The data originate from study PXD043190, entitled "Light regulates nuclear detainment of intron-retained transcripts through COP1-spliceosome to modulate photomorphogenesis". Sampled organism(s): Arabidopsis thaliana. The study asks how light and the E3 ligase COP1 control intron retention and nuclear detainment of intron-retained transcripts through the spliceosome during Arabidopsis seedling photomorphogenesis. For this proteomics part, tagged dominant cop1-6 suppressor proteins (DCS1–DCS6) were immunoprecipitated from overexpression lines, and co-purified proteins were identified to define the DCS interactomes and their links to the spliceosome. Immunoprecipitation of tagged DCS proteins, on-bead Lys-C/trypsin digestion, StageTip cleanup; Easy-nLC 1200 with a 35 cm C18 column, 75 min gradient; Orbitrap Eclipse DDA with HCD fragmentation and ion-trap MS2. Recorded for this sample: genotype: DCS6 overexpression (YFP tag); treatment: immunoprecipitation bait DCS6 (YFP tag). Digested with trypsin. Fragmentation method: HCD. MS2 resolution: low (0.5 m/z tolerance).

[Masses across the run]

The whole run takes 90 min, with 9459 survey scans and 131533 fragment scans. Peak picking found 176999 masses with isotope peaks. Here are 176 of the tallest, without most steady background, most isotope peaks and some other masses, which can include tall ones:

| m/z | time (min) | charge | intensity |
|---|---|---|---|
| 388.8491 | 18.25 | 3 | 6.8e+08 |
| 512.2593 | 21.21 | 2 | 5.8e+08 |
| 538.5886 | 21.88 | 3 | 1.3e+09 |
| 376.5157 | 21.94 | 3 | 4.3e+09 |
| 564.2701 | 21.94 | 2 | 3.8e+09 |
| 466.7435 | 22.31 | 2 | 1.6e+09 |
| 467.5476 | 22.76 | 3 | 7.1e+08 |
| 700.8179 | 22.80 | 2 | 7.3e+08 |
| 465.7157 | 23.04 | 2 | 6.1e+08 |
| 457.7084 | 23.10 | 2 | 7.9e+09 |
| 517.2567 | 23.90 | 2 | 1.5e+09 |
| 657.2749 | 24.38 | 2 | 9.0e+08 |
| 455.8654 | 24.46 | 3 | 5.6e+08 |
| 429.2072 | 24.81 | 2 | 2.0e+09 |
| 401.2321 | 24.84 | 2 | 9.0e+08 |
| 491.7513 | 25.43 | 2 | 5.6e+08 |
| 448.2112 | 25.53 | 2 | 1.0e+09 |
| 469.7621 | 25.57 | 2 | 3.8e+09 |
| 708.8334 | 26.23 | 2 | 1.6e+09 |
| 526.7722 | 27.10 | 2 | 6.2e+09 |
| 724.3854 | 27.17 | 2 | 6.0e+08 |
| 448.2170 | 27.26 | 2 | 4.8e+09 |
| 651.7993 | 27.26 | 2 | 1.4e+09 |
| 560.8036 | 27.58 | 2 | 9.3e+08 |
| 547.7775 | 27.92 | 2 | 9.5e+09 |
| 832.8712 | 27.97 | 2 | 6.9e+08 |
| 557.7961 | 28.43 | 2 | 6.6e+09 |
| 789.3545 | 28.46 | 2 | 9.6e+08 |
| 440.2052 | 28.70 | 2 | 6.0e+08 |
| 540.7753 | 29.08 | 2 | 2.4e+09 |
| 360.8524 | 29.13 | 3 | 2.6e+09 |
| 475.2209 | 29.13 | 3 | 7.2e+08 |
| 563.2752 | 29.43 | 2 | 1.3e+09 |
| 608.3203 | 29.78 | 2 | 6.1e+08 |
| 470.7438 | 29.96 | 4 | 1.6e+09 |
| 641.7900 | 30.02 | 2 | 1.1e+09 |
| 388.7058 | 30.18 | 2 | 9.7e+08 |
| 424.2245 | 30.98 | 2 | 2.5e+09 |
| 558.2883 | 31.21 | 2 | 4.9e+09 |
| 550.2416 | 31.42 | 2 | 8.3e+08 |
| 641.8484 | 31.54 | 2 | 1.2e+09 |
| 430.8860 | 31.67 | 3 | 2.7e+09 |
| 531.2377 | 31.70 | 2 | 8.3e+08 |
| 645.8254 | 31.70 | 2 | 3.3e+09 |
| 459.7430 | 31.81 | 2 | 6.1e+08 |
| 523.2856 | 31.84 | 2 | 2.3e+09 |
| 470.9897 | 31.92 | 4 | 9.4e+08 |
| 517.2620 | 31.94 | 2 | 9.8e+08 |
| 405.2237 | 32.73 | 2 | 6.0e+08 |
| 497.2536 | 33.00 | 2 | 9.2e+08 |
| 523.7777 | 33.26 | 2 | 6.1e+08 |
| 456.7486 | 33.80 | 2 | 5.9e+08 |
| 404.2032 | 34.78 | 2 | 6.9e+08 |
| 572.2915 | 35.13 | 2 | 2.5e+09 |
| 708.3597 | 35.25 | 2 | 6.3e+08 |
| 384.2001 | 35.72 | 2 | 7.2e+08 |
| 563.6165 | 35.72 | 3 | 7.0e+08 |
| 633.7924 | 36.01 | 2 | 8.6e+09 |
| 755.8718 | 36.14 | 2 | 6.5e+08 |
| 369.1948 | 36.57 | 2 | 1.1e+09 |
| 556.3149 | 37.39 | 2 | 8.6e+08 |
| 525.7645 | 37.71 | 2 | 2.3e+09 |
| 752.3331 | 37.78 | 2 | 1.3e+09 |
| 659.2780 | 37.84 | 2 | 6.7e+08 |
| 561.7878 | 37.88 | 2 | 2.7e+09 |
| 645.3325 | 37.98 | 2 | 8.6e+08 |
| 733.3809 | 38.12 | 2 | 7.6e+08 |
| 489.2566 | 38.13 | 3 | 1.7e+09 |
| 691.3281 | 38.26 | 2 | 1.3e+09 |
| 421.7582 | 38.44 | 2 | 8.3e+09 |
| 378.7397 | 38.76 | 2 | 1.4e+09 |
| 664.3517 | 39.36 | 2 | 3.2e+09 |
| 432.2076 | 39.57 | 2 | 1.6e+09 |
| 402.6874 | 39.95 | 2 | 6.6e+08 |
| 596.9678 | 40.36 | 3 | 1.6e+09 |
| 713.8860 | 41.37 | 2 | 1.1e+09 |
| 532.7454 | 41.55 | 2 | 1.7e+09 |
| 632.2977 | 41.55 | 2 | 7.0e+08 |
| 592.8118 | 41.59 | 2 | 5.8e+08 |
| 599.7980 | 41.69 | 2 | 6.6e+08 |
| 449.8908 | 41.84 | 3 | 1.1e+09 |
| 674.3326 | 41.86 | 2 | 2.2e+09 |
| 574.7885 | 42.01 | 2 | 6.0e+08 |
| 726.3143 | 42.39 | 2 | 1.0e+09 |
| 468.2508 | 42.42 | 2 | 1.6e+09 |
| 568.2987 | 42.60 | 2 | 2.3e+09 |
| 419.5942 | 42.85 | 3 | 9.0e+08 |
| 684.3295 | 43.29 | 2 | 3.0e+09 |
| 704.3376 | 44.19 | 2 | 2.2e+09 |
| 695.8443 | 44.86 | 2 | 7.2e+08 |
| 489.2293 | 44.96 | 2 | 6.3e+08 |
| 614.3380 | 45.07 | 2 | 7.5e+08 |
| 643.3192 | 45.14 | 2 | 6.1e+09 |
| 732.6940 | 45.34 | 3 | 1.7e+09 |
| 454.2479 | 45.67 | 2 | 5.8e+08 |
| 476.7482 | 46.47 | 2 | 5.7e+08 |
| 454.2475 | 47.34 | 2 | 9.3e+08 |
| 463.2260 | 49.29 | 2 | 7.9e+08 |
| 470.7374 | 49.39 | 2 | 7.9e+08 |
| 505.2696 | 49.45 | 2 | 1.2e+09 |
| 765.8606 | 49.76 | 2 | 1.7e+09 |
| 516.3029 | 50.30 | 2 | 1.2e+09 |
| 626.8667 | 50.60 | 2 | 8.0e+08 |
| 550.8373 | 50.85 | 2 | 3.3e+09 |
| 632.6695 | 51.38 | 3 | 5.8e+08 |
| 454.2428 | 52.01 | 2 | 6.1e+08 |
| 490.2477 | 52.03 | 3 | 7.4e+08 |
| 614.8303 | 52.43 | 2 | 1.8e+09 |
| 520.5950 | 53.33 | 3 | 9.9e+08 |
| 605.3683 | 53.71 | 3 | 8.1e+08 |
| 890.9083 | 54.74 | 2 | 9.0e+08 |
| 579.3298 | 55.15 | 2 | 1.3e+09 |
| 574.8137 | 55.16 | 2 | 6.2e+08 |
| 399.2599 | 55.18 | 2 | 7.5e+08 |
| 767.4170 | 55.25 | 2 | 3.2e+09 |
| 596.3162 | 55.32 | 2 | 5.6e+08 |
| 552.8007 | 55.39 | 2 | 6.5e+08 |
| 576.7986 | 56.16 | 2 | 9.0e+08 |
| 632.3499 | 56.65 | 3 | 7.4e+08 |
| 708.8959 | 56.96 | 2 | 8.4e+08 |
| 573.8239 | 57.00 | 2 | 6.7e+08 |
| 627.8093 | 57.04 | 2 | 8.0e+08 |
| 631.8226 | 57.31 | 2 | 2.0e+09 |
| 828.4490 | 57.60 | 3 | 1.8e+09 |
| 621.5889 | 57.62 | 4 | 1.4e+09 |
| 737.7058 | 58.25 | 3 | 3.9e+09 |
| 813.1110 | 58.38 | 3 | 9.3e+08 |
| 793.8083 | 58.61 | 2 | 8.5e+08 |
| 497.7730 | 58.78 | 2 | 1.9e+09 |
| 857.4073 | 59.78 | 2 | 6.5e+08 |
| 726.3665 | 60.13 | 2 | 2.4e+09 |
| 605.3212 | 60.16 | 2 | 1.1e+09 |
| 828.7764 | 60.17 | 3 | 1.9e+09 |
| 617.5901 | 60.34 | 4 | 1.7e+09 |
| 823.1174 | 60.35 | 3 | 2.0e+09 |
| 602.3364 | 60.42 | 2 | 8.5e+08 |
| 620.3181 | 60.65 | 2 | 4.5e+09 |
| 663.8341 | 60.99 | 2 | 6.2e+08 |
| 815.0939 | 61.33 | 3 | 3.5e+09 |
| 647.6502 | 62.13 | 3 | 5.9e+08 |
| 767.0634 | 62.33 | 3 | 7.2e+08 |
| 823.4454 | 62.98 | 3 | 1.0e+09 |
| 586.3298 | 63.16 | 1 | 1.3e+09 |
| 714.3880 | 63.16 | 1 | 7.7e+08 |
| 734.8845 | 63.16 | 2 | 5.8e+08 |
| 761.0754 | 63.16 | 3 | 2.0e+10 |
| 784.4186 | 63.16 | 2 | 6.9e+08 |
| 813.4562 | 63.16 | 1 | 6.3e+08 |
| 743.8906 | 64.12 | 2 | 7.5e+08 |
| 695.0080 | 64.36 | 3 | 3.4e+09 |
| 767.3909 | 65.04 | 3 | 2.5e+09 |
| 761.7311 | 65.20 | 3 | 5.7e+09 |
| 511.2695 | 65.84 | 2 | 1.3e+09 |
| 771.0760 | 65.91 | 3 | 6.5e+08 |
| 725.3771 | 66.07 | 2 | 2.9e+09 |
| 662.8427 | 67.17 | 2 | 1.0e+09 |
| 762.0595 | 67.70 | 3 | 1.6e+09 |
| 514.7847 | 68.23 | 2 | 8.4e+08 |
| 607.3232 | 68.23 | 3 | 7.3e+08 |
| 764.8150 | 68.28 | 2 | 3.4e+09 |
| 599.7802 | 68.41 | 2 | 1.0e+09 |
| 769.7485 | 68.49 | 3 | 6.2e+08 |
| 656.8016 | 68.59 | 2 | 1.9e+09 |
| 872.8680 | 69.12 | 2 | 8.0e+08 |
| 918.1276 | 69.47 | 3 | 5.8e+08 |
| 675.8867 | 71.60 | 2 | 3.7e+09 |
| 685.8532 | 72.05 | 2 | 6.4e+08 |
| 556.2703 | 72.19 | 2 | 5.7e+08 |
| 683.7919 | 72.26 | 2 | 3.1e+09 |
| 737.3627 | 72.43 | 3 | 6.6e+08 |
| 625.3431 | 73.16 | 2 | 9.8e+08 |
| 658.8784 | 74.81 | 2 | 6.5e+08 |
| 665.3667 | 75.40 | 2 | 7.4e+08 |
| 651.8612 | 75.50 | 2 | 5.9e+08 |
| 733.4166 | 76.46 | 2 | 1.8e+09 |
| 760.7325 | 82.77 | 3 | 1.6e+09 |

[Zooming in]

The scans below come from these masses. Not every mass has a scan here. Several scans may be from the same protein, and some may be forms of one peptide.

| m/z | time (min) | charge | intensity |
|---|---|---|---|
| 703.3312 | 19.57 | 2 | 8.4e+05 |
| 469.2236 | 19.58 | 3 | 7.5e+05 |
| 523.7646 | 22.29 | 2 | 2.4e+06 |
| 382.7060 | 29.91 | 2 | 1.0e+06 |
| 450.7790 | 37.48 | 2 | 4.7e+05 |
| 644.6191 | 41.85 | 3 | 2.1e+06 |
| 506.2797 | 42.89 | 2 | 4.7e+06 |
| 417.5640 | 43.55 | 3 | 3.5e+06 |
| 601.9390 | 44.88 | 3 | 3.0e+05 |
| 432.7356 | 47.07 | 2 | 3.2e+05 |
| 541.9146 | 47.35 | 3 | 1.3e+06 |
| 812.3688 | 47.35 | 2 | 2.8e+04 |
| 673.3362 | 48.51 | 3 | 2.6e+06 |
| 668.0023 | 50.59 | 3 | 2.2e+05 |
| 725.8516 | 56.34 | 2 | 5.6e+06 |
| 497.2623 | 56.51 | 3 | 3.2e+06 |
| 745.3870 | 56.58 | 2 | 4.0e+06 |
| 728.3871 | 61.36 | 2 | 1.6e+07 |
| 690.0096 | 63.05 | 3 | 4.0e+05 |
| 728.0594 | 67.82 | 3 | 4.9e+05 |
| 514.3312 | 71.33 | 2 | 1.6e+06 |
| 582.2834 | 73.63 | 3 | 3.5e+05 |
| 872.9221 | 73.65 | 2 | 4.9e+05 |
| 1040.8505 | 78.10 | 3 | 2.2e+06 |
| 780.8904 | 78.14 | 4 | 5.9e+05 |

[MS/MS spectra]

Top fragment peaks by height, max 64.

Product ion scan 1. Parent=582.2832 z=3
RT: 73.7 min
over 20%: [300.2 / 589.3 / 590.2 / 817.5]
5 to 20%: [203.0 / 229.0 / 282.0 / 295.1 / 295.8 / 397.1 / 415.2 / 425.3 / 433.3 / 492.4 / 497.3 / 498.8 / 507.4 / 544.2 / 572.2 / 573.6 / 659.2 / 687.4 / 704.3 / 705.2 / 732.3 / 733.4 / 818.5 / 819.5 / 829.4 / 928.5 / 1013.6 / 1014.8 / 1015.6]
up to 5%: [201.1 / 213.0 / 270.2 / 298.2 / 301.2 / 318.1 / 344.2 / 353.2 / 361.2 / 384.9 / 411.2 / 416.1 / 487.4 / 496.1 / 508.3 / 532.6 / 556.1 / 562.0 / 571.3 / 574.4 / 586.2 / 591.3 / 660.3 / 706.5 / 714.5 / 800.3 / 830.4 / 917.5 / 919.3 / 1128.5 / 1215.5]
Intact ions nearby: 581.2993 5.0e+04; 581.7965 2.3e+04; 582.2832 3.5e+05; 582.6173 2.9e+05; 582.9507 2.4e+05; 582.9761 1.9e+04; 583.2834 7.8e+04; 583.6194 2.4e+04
Peak identities: 361.2 [y(2) +WR], 492.4 [y(3) +M], 589.3 [y(4) +P], 295.1 [y(4)^2], 704.3 [y(5) +D], 817.5 [y(6) +L], 1013.6 [y(8) +PV], 507.4 [y(8)^2], 1128.5 [y(9) +D], 1215.5 [y(10) +S], 318.1 [b(3) +AVF], 433.3 [b(4) +D], 732.3 [b(7) +PSD], 829.4 [b(8) +P], 928.5 [b(9) +V], 571.3 [y(4)-H2O], 300.2 [b(3)-H2O], 415.2 [b(8)^2 or b(4)-H2O], 590.2 [y(4) M+1], 733.4 [b(7) M+1], 818.5 [y(6) M+1], 830.4 [b(8) M+1]
Matches:
* AVFDPSDPVLDPMWR (confidence 0.99)
From: Photosystem II CP47 reaction center protein (psbB, P56777)

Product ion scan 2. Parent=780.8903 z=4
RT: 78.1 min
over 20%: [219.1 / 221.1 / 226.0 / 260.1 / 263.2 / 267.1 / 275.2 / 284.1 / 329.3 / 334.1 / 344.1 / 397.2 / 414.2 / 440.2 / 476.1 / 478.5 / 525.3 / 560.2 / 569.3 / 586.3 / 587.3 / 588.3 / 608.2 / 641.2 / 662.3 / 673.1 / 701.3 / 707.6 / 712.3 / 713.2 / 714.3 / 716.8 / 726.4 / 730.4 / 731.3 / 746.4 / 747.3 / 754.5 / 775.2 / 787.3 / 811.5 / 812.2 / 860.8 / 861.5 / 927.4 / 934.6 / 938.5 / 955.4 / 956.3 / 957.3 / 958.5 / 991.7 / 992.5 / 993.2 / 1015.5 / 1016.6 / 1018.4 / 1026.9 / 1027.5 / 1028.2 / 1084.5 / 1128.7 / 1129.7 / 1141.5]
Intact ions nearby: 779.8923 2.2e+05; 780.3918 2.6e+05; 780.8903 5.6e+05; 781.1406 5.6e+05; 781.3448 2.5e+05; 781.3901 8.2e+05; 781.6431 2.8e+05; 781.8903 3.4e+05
Peak identities: 275.2 [y(2) +KK], 588.3 [y(5) +EAI], 958.5 [y(8) +EQI], 1015.5 [y(9) +G], 1128.7 [y(10) +L], 860.8 [y(15)^2], 991.7 [y(17)^2 +DF], 1027.5 [y(18)^2 +A], 730.4 [b(7)], 955.4 [b(9) +PQ], 478.5 [b(9)^2], 731.3 [b(7) M+1], 1016.6 [y(9) M+1], 1129.7 [y(10) M+1]
Matches:
* VASENNDPQLADFVESEFLGEQIEAIKK (confidence 0.90)
From: Ferritin-1, chloroplastic (FER1, Q39101)

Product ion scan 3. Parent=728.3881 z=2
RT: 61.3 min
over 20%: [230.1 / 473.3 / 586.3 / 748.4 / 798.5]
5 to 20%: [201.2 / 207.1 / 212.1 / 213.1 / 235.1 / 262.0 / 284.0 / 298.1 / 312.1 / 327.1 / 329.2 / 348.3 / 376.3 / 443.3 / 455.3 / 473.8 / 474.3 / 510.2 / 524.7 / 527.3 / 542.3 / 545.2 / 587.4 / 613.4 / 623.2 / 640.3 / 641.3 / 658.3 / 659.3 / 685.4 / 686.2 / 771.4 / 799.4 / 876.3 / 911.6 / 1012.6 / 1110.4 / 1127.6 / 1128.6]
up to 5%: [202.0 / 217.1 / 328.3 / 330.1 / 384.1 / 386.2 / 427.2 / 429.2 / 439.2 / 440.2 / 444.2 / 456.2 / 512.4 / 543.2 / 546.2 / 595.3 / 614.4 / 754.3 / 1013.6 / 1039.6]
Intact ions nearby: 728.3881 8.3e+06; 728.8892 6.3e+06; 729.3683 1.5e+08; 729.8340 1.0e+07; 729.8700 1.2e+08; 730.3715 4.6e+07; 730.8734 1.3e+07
Peak identities: 262.0 [y(2) +DK], 376.3 [y(3) +N], 473.3 [y(4) +P], 586.3 [y(5) +I], 685.4 [y(6) +V], 798.5 [y(7) +I], 911.6 [y(8) +L], 1012.6 [y(9) +T], 1127.6 [y(10) +D], 230.1 [b(2) +DN], 329.2 [b(3) +V], 444.2 [b(4) +D], 545.2 [b(5) +T], 658.3 [b(6) +L], 771.4 [b(7) +I], 455.3 [y(4)-H2O], 212.1 [b(2)-H2O], 213.1 [b(2)-NH3], 312.1 [b(3)-NH3], 427.2 [b(4)-NH3], 527.3 [b(5)-H2O], 640.3 [b(6)-H2O], 641.3 [b(6)-NH3], 754.3 [b(7)-NH3], 546.2 [b(5) M+1], 587.4 [y(5) M+1], 686.2 [y(6) M+1], 799.4 [y(7) M+1], 1013.6 [y(9) M+1], 1128.6 [y(10) M+1]
Matches:
* DNVDTLIVIPNDK (confidence 0.99)
From: Cell division protein FtsZ homolog 2-1, chloroplastic (FTSZ2-1, O82533) (or a close relative)

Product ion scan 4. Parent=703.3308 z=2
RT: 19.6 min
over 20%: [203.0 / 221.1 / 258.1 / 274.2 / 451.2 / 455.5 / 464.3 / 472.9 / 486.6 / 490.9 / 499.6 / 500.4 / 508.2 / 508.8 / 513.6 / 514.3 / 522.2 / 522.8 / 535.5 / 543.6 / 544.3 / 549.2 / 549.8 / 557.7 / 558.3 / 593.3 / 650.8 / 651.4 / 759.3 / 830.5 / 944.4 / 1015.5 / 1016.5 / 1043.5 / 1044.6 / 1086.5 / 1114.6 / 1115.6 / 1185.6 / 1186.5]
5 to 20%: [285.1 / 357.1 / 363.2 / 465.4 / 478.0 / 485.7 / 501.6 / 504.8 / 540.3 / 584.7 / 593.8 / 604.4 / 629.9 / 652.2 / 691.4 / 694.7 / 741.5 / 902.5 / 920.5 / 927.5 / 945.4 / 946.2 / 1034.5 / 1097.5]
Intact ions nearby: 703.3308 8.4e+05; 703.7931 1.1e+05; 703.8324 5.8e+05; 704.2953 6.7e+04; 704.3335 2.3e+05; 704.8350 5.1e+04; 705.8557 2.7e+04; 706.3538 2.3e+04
Peak identities: 221.1 [y(2) +DS], 363.2 [y(4) +AA], 285.1 [b(2) +RK], 830.5 [b(7)], 944.4 [b(8) +N], 472.9 [b(8)^2], 1043.5 [b(9) +V], 1114.6 [b(10) +A], 1185.6 [b(11) +A], 650.8 [b(12)^2 +D], 203.0 [y(2)-H2O], 274.2 [y(3)-H2O], 927.5 [b(8)-NH3], 1097.5 [b(10)-NH3], 1086.5 [a(10)], 694.7 [prec-H2O^2], 945.4 [b(8) M+1], 1044.6 [b(9) M+1], 1115.6 [b(10) M+1], 1186.5 [b(11) M+1]
Matches:
* RKEESEANVAADS (confidence 0.99)
From: Protein MITOFERRINLIKE 1, chloroplastic (MFL1, Q9FHX2)

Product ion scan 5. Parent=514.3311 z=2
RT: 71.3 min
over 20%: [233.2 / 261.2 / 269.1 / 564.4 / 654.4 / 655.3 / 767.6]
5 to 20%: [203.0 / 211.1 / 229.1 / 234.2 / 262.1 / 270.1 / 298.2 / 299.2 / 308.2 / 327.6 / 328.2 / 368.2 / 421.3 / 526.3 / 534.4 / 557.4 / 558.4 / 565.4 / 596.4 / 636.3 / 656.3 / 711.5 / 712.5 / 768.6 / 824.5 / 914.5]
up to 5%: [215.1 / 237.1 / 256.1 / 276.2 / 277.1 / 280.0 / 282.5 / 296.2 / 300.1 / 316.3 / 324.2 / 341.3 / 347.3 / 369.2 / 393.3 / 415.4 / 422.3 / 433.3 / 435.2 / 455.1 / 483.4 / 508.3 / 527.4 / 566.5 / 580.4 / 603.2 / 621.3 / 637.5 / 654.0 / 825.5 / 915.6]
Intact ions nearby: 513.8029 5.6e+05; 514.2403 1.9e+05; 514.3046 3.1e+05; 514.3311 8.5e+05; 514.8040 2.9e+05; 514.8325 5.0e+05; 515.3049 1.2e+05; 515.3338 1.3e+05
Peak identities: 234.2 [y(2) +SK], 347.3 [y(3) +L], 557.4 [y(5) +PL], 654.4 [y(6) +P], 327.6 [y(6)^2], 767.6 [y(7) +L], 914.5 [y(8) +F], 261.2 [b(2) +IF], 636.3 [y(6)-H2O], 233.2 [a(2)], 558.4 [y(5) M+1], 655.3 [y(6) M+1], 768.6 [y(7) M+1], 915.6 [y(8) M+1]
Matches:
* IFLPPLLSK (confidence 0.90)
From: PHD-type domain-containing protein (At3g15120, A0A384LN22)

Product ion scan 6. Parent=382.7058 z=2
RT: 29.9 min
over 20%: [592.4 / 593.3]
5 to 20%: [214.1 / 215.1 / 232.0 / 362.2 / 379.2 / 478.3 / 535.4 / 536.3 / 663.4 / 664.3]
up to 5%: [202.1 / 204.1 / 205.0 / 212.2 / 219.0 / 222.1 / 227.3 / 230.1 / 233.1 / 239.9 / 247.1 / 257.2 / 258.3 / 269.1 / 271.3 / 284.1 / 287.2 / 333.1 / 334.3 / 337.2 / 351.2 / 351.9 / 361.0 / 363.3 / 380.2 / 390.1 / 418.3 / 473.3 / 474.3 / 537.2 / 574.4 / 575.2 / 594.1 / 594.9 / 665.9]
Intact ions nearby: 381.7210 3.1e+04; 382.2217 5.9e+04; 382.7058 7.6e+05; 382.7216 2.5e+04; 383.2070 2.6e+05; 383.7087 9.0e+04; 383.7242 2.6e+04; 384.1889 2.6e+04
Peak identities: 232.0 [y(2) +GR], 379.2 [y(3) +F], 478.3 [y(4) +V], 535.4 [y(5) +G], 592.4 [y(6) +G], 663.4 [y(7) +A], 230.1 [b(3) +TAG], 287.2 [b(4) +G], 214.1 [y(2)-H2O], 362.2 [y(3)-NH3], 575.2 [y(6)-NH3], 363.3 [y(3)-NH3 M+1], 380.2 [y(3) M+1], 536.3 [y(5) M+1], 593.3 [y(6) M+1], 664.3 [y(7) M+1]
Matches:
* TAGGVFGR (confidence 0.99)
From: hypothetical protein (AT9943_LOCUS15640, A0A7G2F313)

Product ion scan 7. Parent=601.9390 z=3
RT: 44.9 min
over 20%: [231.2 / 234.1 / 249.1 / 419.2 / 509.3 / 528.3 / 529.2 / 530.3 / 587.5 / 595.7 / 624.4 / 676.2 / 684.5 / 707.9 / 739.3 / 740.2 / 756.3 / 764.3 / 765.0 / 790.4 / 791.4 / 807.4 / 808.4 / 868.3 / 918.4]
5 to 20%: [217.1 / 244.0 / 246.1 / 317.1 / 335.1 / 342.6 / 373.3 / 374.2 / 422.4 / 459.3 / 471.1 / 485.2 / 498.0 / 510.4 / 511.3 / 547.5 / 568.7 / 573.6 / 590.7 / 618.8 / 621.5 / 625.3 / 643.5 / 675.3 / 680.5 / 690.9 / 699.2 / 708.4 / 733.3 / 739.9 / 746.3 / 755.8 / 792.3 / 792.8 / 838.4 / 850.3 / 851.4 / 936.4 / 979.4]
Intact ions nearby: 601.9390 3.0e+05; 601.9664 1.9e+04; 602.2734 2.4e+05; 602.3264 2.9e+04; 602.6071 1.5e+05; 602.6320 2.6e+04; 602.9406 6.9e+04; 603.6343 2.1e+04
Peak identities: 234.1 [y(2) +SK], 335.1 [y(3) +T], 422.4 [y(4) +S], 509.3 [y(5) +S], 624.4 [y(6) +D], 739.3 [y(7) +D], 868.3 [y(8) +E], 707.9 [y(12)^2], 764.3 [y(13)^2 +L], 808.4 [b(6)], 936.4 [b(7) +Q], 590.7 [b(9)^2 +ED], 217.1 [y(2)-NH3], 317.1 [y(3)-H2O], 979.4 [y(9)-NH3], 790.4 [b(6)-H2O], 918.4 [b(7)-H2O], 249.1 [a(2)], 510.4 [y(5) M+1], 625.3 [y(6) M+1], 791.4 [b(6)-H2O M+1]
Matches:
* EFLRFDQEDDSSTSK (confidence 0.99)
From: Beta-glucosidase 26, peroxisomal (BGLU26, O64883)

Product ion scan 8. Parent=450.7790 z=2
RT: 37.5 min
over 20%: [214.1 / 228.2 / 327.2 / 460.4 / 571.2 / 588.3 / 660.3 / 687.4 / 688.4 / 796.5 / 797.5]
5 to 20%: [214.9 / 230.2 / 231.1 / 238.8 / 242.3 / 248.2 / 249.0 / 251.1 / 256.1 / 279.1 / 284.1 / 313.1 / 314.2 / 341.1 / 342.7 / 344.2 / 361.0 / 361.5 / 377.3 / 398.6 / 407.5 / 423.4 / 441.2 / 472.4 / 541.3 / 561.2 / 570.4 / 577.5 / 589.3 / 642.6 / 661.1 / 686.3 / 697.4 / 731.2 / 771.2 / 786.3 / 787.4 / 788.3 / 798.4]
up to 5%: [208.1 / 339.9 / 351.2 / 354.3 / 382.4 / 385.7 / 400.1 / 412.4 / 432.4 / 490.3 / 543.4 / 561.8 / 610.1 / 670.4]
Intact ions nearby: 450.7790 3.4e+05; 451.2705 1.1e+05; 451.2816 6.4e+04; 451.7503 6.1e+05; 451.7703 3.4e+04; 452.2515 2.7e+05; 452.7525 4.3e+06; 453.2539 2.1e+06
Peak identities: 248.2 [y(2) +TK], 361.5 [y(3) +I], 460.4 [y(4) +V], 588.3 [y(5) +Q], 687.4 [y(6) +V], 214.1 [b(2) +NV], 313.1 [b(3) +V], 441.2 [b(4) +Q], 230.2 [y(2)-H2O], 570.4 [y(5)-H2O], 670.4 [y(6)-NH3], 231.1 [y(2)-NH3 or y(4)^2], 344.2 [y(3)-NH3 or y(6)^2], 589.3 [y(5) M+1], 688.4 [y(6) M+1]
Matches:
* NVVQVITK (confidence 0.99)
From: hypothetical protein (AT9943_LOCUS15640, A0A7G2F313)

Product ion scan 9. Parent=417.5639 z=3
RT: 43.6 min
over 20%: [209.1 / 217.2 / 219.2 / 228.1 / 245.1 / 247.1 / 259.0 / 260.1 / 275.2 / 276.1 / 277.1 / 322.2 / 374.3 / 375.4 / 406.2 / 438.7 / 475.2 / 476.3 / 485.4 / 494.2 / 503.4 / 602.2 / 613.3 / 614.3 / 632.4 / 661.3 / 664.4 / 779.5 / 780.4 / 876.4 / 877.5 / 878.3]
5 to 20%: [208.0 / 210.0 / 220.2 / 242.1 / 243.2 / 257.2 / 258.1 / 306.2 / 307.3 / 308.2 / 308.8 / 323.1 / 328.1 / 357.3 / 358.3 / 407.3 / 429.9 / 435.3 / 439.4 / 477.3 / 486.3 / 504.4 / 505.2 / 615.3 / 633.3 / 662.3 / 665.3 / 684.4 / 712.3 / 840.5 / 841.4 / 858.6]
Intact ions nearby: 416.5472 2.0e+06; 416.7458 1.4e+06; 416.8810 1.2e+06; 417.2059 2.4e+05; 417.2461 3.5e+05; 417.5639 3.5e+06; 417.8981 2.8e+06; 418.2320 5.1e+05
Peak identities: 275.2 [y(2) +KK], 374.3 [y(3) +V], 503.4 [y(4) +E], 632.4 [y(5) +E], 779.5 [y(6) +F], 876.4 [y(7) +P], 247.1 [b(2) +VF], 257.2 [y(2)-H2O], 219.2 [a(2)], 504.4 [y(4) M+1], 633.3 [y(5) M+1], 780.4 [y(6) M+1]
Matches:
* VFQPFEEVKK (confidence 0.99)
From: Ferritin-1, chloroplastic (FER1, Q39101)

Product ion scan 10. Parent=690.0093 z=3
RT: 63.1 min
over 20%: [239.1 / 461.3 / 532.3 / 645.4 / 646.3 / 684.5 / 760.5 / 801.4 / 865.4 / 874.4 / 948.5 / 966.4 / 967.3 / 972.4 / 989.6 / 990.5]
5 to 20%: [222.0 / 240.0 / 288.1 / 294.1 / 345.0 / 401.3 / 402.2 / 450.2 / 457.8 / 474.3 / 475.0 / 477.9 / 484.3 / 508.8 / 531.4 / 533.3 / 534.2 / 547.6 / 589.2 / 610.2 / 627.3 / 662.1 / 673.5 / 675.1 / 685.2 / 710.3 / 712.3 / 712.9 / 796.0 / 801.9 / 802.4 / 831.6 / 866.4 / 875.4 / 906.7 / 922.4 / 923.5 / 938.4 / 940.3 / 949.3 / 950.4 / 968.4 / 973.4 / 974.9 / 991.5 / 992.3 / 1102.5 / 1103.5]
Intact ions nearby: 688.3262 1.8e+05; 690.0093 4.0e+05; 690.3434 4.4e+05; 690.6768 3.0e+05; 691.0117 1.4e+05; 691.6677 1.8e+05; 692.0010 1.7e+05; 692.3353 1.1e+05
Peak identities: no assignments
Matches: no reliable match

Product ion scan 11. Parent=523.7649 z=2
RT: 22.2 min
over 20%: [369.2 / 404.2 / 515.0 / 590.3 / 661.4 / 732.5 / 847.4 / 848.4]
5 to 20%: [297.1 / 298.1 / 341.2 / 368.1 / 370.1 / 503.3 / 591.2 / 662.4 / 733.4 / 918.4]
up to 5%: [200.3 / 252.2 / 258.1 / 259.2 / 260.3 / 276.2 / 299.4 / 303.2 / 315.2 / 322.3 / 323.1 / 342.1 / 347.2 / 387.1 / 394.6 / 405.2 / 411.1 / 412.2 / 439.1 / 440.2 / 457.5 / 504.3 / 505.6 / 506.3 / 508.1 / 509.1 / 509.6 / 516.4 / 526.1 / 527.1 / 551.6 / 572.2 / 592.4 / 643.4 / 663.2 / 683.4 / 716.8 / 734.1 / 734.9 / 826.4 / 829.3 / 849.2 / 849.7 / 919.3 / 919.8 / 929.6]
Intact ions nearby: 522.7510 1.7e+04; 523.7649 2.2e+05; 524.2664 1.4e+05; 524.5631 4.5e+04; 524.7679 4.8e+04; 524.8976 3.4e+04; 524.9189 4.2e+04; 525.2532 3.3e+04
Peak identities: 276.2 [y(2) +TR], 347.2 [y(3) +A], 404.2 [y(4) +G], 503.3 [y(5) +V], 590.3 [y(6) +S], 661.4 [y(7) +A], 732.5 [y(8) +A], 847.4 [y(9) +D], 918.4 [y(10) +A], 315.2 [b(3) +QAD], 297.1 [b(3)-H2O], 298.1 [b(3)-NH3], 368.1 [b(4)-H2O], 369.2 [b(4)-NH3], 440.2 [b(5)-NH3], 526.1 [b(6)-H2O], 515.0 [prec-H2O^2], 370.1 [b(4)-NH3 M+1], 405.2 [y(4) M+1], 504.3 [y(5) M+1], 591.2 [y(6) M+1], 662.4 [y(7) M+1], 733.4 [y(8) M+1], 848.4 [y(9) M+1], 919.3 [y(10) M+1]
Matches:
* QADAASVGATR (confidence 0.99)
From: Cell division protein FtsZ homolog 2-1, chloroplastic (FTSZ2-1, O82533)

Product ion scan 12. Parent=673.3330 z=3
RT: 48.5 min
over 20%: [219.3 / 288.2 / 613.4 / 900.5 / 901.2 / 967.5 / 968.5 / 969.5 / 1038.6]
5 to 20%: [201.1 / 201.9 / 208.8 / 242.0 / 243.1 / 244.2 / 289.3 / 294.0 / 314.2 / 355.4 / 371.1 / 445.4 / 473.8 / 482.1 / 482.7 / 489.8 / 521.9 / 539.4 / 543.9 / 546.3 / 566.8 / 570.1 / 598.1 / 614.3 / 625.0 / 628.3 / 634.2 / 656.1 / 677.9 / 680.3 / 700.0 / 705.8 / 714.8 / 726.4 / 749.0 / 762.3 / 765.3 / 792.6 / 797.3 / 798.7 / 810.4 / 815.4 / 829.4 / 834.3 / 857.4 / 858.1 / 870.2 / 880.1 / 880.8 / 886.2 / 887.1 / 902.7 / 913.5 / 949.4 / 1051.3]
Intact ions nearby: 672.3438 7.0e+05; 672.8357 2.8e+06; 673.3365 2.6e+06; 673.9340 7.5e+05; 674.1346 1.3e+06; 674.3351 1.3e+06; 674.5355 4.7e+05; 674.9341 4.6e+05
Peak identities: 288.2 [y(2) +LR], 613.4 [y(5) +PID], 726.4 [y(6) +L], 967.5 [y(9) +PSG], 1038.6 [y(10) +A], 705.8 [y(13)^2 +ENK], 749.0 [y(14)^2 +S], 792.6 [y(15)^2 +S], 900.5 [y(17)^2 +SE], 201.1 [b(2)-H2O], 834.3 [b(8)-H2O], 913.5 [b(18)-H2O^2], 614.3 [y(5) M+1], 968.5 [y(9) M+1]
Matches:
* AM(ox)SESSENKAPSGLPIDLR (confidence 0.99)
From: Enoyl-[acyl-carrier-protein] reductase [NADH], chloroplastic (MOD1, Q9SLA8)

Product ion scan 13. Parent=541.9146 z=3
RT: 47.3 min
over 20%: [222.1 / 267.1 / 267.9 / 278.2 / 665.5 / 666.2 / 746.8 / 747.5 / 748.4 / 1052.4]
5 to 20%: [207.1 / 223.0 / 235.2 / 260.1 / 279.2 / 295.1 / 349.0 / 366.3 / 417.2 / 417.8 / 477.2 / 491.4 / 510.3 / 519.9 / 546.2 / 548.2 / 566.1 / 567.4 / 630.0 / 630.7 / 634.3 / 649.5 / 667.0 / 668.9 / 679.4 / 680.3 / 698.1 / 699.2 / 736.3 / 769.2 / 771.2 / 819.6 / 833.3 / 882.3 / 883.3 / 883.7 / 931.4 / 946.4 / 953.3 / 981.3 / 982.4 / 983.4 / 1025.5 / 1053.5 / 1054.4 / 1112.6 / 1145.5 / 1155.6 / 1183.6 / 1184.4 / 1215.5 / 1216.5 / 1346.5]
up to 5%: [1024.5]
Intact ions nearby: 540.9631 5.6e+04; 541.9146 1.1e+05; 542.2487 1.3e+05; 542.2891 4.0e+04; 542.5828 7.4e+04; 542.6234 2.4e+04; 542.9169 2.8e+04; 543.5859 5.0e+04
Peak identities: 278.2 [y(2) +MK], 833.3 [y(7)], 417.2 [y(7)^2], 548.2 [y(9)^2 +FD], 630.0 [y(10)^2 +Y], 665.5 [y(11)^2 +A], 746.8 [y(12)^2 +Y], 295.1 [b(2) +MY], 366.3 [b(3) +A], 1346.5 [b(11)], 260.1 [y(2)-H2O], 267.1 [a(2)]
Matches:
* MYAYFDRDNVAMK (confidence 0.99)
From: Ferritin-1, chloroplastic (FER1, Q39101)

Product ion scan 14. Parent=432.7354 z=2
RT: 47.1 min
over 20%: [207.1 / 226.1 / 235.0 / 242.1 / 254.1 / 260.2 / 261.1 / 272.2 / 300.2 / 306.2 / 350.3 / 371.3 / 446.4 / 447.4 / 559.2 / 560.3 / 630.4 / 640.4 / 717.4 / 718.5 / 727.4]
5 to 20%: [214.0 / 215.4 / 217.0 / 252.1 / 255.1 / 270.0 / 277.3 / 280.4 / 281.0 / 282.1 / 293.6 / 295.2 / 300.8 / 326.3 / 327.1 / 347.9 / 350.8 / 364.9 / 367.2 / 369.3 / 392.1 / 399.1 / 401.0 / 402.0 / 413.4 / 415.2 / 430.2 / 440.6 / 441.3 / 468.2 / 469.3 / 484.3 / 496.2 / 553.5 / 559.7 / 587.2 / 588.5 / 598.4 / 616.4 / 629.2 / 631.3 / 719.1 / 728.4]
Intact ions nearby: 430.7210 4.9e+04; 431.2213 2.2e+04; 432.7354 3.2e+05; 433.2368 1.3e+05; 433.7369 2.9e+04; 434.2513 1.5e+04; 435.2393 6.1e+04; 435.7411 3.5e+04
Peak identities: 260.2 [y(2) +LK], 446.4 [y(3) +W], 559.2 [y(4) +L], 280.4 [y(4)^2], 630.4 [y(5) +A], 717.4 [y(6) +S], 235.0 [b(2) +M(ox)S], 306.2 [b(3) +A], 217.0 [b(2)-H2O], 587.2 [b(5)-H2O], 207.1 [a(2)], 447.4 [y(3) M+1], 631.3 [y(5) M+1]
Matches:
* M(ox)SALWLK (confidence 0.99)
From: Beta-glucosidase 26, peroxisomal (BGLU26, O64883)

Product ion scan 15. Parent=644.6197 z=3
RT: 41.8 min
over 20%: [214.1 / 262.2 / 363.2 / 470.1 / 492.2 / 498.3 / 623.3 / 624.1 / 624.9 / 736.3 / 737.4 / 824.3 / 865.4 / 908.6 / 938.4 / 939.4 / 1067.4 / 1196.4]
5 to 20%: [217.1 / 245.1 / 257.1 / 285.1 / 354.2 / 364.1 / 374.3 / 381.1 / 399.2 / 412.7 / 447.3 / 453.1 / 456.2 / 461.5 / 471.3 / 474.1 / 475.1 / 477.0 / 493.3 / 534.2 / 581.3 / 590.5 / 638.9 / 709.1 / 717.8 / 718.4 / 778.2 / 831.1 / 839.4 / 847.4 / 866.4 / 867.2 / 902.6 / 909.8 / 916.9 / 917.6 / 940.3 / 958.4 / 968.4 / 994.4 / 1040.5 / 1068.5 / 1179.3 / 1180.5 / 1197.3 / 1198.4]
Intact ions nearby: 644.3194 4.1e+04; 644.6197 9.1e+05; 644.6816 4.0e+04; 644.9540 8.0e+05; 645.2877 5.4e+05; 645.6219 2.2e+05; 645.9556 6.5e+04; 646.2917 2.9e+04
Peak identities: 262.2 [y(2) +DK], 363.2 [y(3) +T], 492.2 [y(4) +E], 623.3 [y(5) +M], 736.3 [y(6) +L], 865.4 [y(7) +E], 994.4 [y(8) +E], 717.8 [y(12)^2], 916.9 [y(15)^2 +NFH], 214.1 [b(2) +VN], 498.3 [b(4) +FH], 824.3 [b(7) +PND], 412.7 [b(7)^2], 938.4 [b(8) +N], 1067.4 [b(9) +E], 534.2 [b(9)^2], 1196.4 [b(10) +E], 245.1 [y(2)-NH3], 461.5 [b(8)-NH3^2], 638.9 [prec-H2O^3], 364.1 [y(3) M+1], 493.3 [y(4) M+1], 737.4 [y(6) M+1], 866.4 [y(7) M+1], 1068.5 [b(9) M+1], 1197.3 [b(10) M+1]
Matches:
* VNFHPNDNEELMETDK (confidence 0.99)
From: Putative ion channel POLLUX-like 2 (At5g43745, Q940Y9)

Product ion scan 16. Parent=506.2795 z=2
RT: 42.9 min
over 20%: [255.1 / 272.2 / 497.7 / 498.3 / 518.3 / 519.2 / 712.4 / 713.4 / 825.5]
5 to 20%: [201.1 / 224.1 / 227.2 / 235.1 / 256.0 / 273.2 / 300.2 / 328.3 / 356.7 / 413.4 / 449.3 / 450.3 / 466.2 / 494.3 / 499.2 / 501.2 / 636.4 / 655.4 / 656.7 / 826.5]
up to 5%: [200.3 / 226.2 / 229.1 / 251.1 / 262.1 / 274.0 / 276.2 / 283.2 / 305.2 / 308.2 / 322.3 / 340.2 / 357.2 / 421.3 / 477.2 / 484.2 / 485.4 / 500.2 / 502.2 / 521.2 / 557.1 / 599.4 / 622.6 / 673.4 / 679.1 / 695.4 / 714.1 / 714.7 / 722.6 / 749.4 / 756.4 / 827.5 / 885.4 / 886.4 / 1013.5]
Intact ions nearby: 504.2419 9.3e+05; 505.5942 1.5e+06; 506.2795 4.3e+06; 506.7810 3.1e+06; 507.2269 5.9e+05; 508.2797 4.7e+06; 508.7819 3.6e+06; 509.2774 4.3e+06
Peak identities: 322.3 [y(2) +FR], 421.3 [y(3) +V], 518.3 [y(4) +P], 655.4 [y(5) +H], 328.3 [y(5)^2], 712.4 [y(6) +G], 356.7 [y(6)^2], 825.5 [y(7) +L], 413.4 [y(7)^2], 300.2 [b(2) +WL], 357.2 [b(3) +G], 494.3 [b(4) +H], 305.2 [y(2)-NH3], 695.4 [y(6)-NH3], 272.2 [a(2)], 466.2 [a(4)], 519.2 [y(4) M+1], 713.4 [y(6) M+1], 826.5 [y(7) M+1]
Matches:
* WLGHPVFR (confidence 0.99)
From: Photosystem II CP47 reaction center protein (psbB, P56777)

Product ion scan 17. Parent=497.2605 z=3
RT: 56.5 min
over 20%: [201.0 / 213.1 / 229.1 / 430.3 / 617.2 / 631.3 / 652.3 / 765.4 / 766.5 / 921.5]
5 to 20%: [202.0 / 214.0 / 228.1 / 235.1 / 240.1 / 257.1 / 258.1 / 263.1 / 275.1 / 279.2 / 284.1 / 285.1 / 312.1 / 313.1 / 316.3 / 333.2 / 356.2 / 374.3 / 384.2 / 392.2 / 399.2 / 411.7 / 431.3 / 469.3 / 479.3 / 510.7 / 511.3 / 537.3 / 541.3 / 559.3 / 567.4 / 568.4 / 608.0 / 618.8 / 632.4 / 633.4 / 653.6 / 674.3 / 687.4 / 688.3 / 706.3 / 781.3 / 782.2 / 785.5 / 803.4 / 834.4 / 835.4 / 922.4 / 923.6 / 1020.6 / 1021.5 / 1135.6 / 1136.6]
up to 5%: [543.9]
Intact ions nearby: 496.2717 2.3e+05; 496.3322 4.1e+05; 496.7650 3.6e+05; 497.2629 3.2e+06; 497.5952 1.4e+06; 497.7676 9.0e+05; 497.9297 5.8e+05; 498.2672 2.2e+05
Peak identities: 333.2 [y(2) +WK], 430.3 [y(3) +P], 559.3 [y(4) +E], 687.4 [y(5) +K], 834.4 [y(6) +F], 921.5 [y(7) +S], 1020.6 [y(8) +V], 511.3 [y(8)^2], 1135.6 [y(9) +D], 568.4 [y(9)^2], 617.2 [y(10)^2 +P], 411.7 [y(10)^3], 258.1 [b(3) +GSI], 803.4 [b(8)], 608.0 [y(10)-H2O^2], 240.1 [b(3)-H2O], 785.5 [b(8)-H2O], 835.4 [y(6) M+1], 922.4 [y(7) M+1], 1136.6 [y(9) M+1]
Matches:
* GSIPDVSFKEPWK (confidence 0.99)
From: Alpha/beta-Hydrolases superfamily protein (MAGL16, Q8VZV6)

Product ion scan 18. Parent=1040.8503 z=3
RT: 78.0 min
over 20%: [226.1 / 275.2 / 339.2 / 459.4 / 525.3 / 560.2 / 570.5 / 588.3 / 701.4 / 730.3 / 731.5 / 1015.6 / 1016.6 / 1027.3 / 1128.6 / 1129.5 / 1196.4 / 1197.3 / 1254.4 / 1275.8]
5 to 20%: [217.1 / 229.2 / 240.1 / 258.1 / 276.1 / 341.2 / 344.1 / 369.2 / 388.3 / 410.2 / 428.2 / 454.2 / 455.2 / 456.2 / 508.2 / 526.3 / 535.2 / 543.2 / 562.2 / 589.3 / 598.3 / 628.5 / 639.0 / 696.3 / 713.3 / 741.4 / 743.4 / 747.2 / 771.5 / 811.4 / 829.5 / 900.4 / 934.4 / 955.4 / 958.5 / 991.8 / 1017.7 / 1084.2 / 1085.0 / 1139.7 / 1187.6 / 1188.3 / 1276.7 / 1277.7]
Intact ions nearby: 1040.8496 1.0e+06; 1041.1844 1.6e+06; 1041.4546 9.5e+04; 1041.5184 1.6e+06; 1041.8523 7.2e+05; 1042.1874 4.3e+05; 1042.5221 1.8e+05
Same neutral mass as scan 2, at another charge and at about the same time. The peaks in common include scan 2's b(9), y(2), y(5), y(8), y(9), y(10), y(17)^2 and y(18)^2.
Peak identities: 275.2 [y(2) +KK], 388.3 [y(3) +I], 459.4 [y(4) +A], 588.3 [y(5) +E], 701.4 [y(6) +I], 829.5 [y(7) +Q], 958.5 [y(8) +E], 1015.6 [y(9) +G], 1128.6 [y(10) +L], 1275.8 [y(11) +F], 991.8 [y(17)^2], 1027.3 [y(18)^2 +A], 1196.4 [y(21)^2 +PQL], 258.1 [b(3) +VAS], 730.3 [b(7)], 955.4 [b(9) +PQ], 240.1 [b(3)-H2O], 369.2 [b(4)-H2O], 598.3 [b(6)-NH3], 1016.6 [y(9) M+1], 1129.5 [y(10) M+1], 1276.7 [y(11) M+1]
Matches:
* VASENNDPQLADFVESEFLGEQIEAIKK (confidence 0.99)
From: Ferritin-1, chloroplastic (FER1, Q39101)

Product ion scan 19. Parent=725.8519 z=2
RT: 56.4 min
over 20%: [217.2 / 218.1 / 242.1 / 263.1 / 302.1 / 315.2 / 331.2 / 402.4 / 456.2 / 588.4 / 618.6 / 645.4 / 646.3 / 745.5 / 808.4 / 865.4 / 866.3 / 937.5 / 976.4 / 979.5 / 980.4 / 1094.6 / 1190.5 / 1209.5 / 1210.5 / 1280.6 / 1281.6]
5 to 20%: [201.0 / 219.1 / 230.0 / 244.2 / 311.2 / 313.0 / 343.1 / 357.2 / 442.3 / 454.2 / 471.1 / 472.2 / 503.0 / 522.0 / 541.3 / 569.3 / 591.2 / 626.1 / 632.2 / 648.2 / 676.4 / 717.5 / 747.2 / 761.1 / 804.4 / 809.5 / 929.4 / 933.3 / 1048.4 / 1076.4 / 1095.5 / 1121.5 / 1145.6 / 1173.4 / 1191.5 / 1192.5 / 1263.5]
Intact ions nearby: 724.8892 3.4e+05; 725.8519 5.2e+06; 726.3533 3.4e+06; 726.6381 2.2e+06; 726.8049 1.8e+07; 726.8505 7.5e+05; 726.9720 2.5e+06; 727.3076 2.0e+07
Peak identities: 218.1 [y(2) +AK], 331.2 [y(3) +I], 402.4 [y(4) +A], 588.4 [y(5) +W], 645.4 [y(6) +G], 808.4 [y(7) +Y], 865.4 [y(8) +G], 979.5 [y(9) +N], 1094.6 [y(10) +D], 1209.5 [y(11) +D], 1280.6 [y(12) +A], 242.1 [b(3) +GIA], 357.2 [b(4) +D], 472.2 [b(5) +D], 201.0 [y(2)-NH3], 1192.5 [y(11)-NH3], 1263.5 [y(12)-NH3], 454.2 [b(5)-H2O], 569.3 [b(6)-NH3], 646.3 [y(6) M+1], 809.5 [y(7) M+1], 866.3 [y(8) M+1], 980.4 [y(9) M+1], 1095.5 [y(10) M+1], 1210.5 [y(11) M+1], 1281.6 [y(12) M+1]
Matches:
* GIADDNGYGWAIAK (confidence 0.99)
From: Enoyl-[acyl-carrier-protein] reductase [NADH], chloroplastic (MOD1, Q9SLA8)

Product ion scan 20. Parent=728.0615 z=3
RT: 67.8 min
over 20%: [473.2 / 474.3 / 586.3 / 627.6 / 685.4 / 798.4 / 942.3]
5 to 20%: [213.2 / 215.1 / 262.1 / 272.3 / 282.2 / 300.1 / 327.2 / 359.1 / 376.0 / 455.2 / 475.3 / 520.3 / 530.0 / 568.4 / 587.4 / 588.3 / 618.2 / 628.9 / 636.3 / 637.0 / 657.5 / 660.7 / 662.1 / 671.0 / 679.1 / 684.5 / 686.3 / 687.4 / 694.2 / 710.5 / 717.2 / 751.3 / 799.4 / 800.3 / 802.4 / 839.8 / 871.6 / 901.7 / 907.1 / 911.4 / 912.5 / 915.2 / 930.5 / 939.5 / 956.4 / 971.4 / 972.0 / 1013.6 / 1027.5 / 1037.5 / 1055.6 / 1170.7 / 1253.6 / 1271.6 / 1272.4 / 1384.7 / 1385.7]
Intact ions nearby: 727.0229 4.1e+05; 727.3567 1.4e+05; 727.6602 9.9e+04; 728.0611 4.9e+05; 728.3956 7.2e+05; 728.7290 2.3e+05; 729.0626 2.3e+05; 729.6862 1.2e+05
Compared with scan 3, this peptide measures about 726.40 Da heavier. Recurring here: scan 3's y(2), y(4), y(5), y(6), y(7) and y(8). Shifted by that mass: scan 3's b(2) to 956.4 (b(9) here), b(3) to 1055.6 (b(10) here), b(4) to 1170.7 (b(11) here), b(5) to 1271.6 (b(12) here), b(6) to 1384.7 (b(13) here).
Peak identities: 262.1 [y(2) +DK], 473.2 [y(4) +PN], 586.3 [y(5) +I], 685.4 [y(6) +V], 798.4 [y(7) +I], 911.4 [y(8) +L], 671.0 [y(12)^2], 942.3 [y(17)^2], 300.1 [b(3) +EGL], 956.4 [b(9)], 1055.6 [b(10) +V], 1170.7 [b(11) +D], 1271.6 [b(12) +T], 636.3 [b(12)^2], 1384.7 [b(13) +L], 359.1 [y(3)-NH3], 455.2 [y(4)-H2O], 568.4 [y(5)-H2O], 282.2 [b(3)-H2O], 710.5 [b(7)-NH3], 939.5 [b(9)-NH3], 1037.5 [b(10)-H2O], 1253.6 [b(12)-H2O], 627.6 [b(12)-H2O^2], 474.3 [y(4) M+1], 587.4 [y(5) M+1], 686.3 [y(6) M+1], 912.5 [y(8) M+1], 1272.4 [b(12) M+1], 1385.7 [b(13) M+1]
Matches:
* EGLASLRDNVDTLIVIPNDK (confidence 0.99)
From: Cell division protein FtsZ homolog 2-1, chloroplastic (FTSZ2-1, O82533)

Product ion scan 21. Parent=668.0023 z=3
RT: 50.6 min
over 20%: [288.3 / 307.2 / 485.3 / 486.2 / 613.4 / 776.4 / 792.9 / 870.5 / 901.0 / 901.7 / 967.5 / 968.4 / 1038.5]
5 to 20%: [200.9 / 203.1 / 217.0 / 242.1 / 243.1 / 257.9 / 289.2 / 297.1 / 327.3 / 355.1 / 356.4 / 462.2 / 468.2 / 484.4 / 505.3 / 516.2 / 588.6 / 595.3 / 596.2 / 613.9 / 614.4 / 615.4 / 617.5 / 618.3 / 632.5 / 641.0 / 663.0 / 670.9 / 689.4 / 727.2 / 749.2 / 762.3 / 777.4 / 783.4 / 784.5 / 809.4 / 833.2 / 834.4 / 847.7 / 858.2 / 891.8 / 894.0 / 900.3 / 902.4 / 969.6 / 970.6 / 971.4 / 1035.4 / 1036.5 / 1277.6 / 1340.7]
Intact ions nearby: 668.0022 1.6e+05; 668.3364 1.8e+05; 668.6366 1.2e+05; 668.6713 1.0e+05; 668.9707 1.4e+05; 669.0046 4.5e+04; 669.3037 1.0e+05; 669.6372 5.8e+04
Relative to scan 12, the neutral mass is about 15.99 Da lighter. Shared peaks include scan 12's y(2), y(5), y(9), y(10), y(14)^2 and y(17)^2.
Peak identities: 288.3 [y(2) +LR], 516.2 [y(4) +ID], 613.4 [y(5) +P], 307.2 [y(5)^2], 783.4 [y(7) +GL], 870.5 [y(8) +S], 967.5 [y(9) +P], 484.4 [y(9)^2], 1038.5 [y(10) +A], 641.0 [y(12)^2 +NK], 749.2 [y(14)^2 +SE], 900.3 [y(17)^2 +SES], 203.1 [b(2) +AM], 297.1 [b(6)^2], 1035.4 [b(10)], 858.2 [b(17)^2], 595.3 [y(5)-H2O], 968.4 [y(9) M+1], 1036.5 [b(10) M+1]
Matches:
* AMSESSENKAPSGLPIDLR (confidence 0.99)
From: Enoyl-[acyl-carrier-protein] reductase [NADH], chloroplastic (MOD1, Q9SLA8)

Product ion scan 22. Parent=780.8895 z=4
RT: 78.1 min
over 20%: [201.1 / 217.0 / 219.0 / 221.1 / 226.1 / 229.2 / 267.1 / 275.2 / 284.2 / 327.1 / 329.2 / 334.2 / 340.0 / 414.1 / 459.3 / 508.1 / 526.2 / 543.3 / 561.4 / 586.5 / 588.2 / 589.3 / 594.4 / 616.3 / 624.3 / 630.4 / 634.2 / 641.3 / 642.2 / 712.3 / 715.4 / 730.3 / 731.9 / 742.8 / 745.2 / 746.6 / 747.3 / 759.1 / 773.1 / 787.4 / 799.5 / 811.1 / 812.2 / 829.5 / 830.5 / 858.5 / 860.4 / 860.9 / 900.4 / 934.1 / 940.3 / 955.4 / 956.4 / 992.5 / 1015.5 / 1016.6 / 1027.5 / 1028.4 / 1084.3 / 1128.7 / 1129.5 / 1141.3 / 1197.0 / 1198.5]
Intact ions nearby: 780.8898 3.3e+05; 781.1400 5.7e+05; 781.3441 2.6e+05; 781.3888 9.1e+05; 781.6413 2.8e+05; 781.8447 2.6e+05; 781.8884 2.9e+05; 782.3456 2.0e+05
Same neutral mass as scan 18, at another charge and at about the same time. Shared peaks include that scan's b(7), b(9), y(2), y(4), y(5), y(7), y(9) and y(10).
Peak identities: 275.2 [y(2) +KK], 459.3 [y(4) +AI], 588.2 [y(5) +E], 829.5 [y(7) +QI], 1015.5 [y(9) +GE], 1128.7 [y(10) +L], 746.6 [y(13)^2 +SEF], 811.1 [y(14)^2 +E], 860.9 [y(15)^2 +V], 934.1 [y(16)^2 +F], 730.3 [b(7)], 955.4 [b(9) +PQ], 712.3 [b(7)-H2O], 589.3 [y(5) M+1]
Matches:
* VASENNDPQLADFVESEFLGEQIEAIKK (confidence 0.90)
From: Ferritin-1, chloroplastic (FER1, Q39101)

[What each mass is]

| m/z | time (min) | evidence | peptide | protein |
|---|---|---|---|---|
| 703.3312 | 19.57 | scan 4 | RKEESEANVAADS | MFL1 |
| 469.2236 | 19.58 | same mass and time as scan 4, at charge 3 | RKEESEANVAADS | MFL1 |
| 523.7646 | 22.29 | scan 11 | QADAASVGATR | FTSZ2-1 |
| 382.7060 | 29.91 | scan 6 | TAGGVFGR | hypothetical protein (A0A7G2F313) |
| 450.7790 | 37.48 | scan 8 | NVVQVITK | hypothetical protein (A0A7G2F313) |
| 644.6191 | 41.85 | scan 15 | VNFHPNDNEELMETDK | At5g43745 |
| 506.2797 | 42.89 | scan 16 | WLGHPVFR | psbB |
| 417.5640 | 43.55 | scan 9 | VFQPFEEVKK | FER1 |
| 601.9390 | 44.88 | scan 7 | EFLRFDQEDDSSTSK | BGLU26 |
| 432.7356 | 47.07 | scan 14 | M(ox)SALWLK | BGLU26 |
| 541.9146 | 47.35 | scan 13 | MYAYFDRDNVAMK | FER1 |
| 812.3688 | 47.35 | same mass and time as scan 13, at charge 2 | MYAYFDRDNVAMK | FER1 |
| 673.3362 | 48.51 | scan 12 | AM(ox)SESSENKAPSGLPIDLR | MOD1 |
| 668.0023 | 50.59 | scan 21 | AMSESSENKAPSGLPIDLR | MOD1 |
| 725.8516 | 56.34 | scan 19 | GIADDNGYGWAIAK | MOD1 |
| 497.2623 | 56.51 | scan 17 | GSIPDVSFKEPWK | MAGL16 |
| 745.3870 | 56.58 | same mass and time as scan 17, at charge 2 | GSIPDVSFKEPWK | MAGL16 |
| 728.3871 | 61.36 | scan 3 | DNVDTLIVIPNDK | FTSZ2-1 (or a close relative) |
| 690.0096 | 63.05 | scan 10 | unlabelled | - |
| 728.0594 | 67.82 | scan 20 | EGLASLRDNVDTLIVIPNDK | FTSZ2-1 |
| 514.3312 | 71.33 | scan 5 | IFLPPLLSK | PHD-type domain-containing protein (A0A384LN22) |
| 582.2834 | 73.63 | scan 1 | AVFDPSDPVLDPMWR | psbB |
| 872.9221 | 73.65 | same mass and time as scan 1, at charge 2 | AVFDPSDPVLDPMWR | psbB |
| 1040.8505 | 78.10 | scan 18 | VASENNDPQLADFVESEFLGEQIEAIKK | FER1 |
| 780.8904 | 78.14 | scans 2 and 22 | VASENNDPQLADFVESEFLGEQIEAIKK | FER1 |

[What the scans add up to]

- Scans 1 and 16: 2 peptides of Photosystem II CP47 reaction center protein (psbB, P56777). These scans cover residues 43-57 and 340-347 of its 508 residues.
- Scans 2, 9, 13, 18 and 22: 3 peptides of Ferritin-1, chloroplastic (FER1, Q39101). These scans cover residues 63-72, 115-127 and 202-229 of its 255 residues.
- Scans 3, 11 and 20: 3 peptides of Cell division protein FtsZ homolog 2-1, chloroplastic (FTSZ2-1, O82533). These scans cover residues 258-277 and 439-449 of its 478 residues. 1 of the peptides could also come from a close relative.
- Scans 6 and 8: 2 peptides of hypothetical protein (AT9943_LOCUS15640, A0A7G2F313). These scans cover residues 326-333 and 589-596 of its 1003 residues.
- Scans 7 and 14: 2 peptides of Beta-glucosidase 26, peroxisomal (BGLU26, O64883). These scans cover residues 483-504 of its 560 residues.
- Scans 12, 19 and 21: 2 peptides of Enoyl-[acyl-carrier-protein] reductase [NADH], chloroplastic (MOD1, Q9SLA8). These scans cover residues 75-93 and 101-114 of its 390 residues.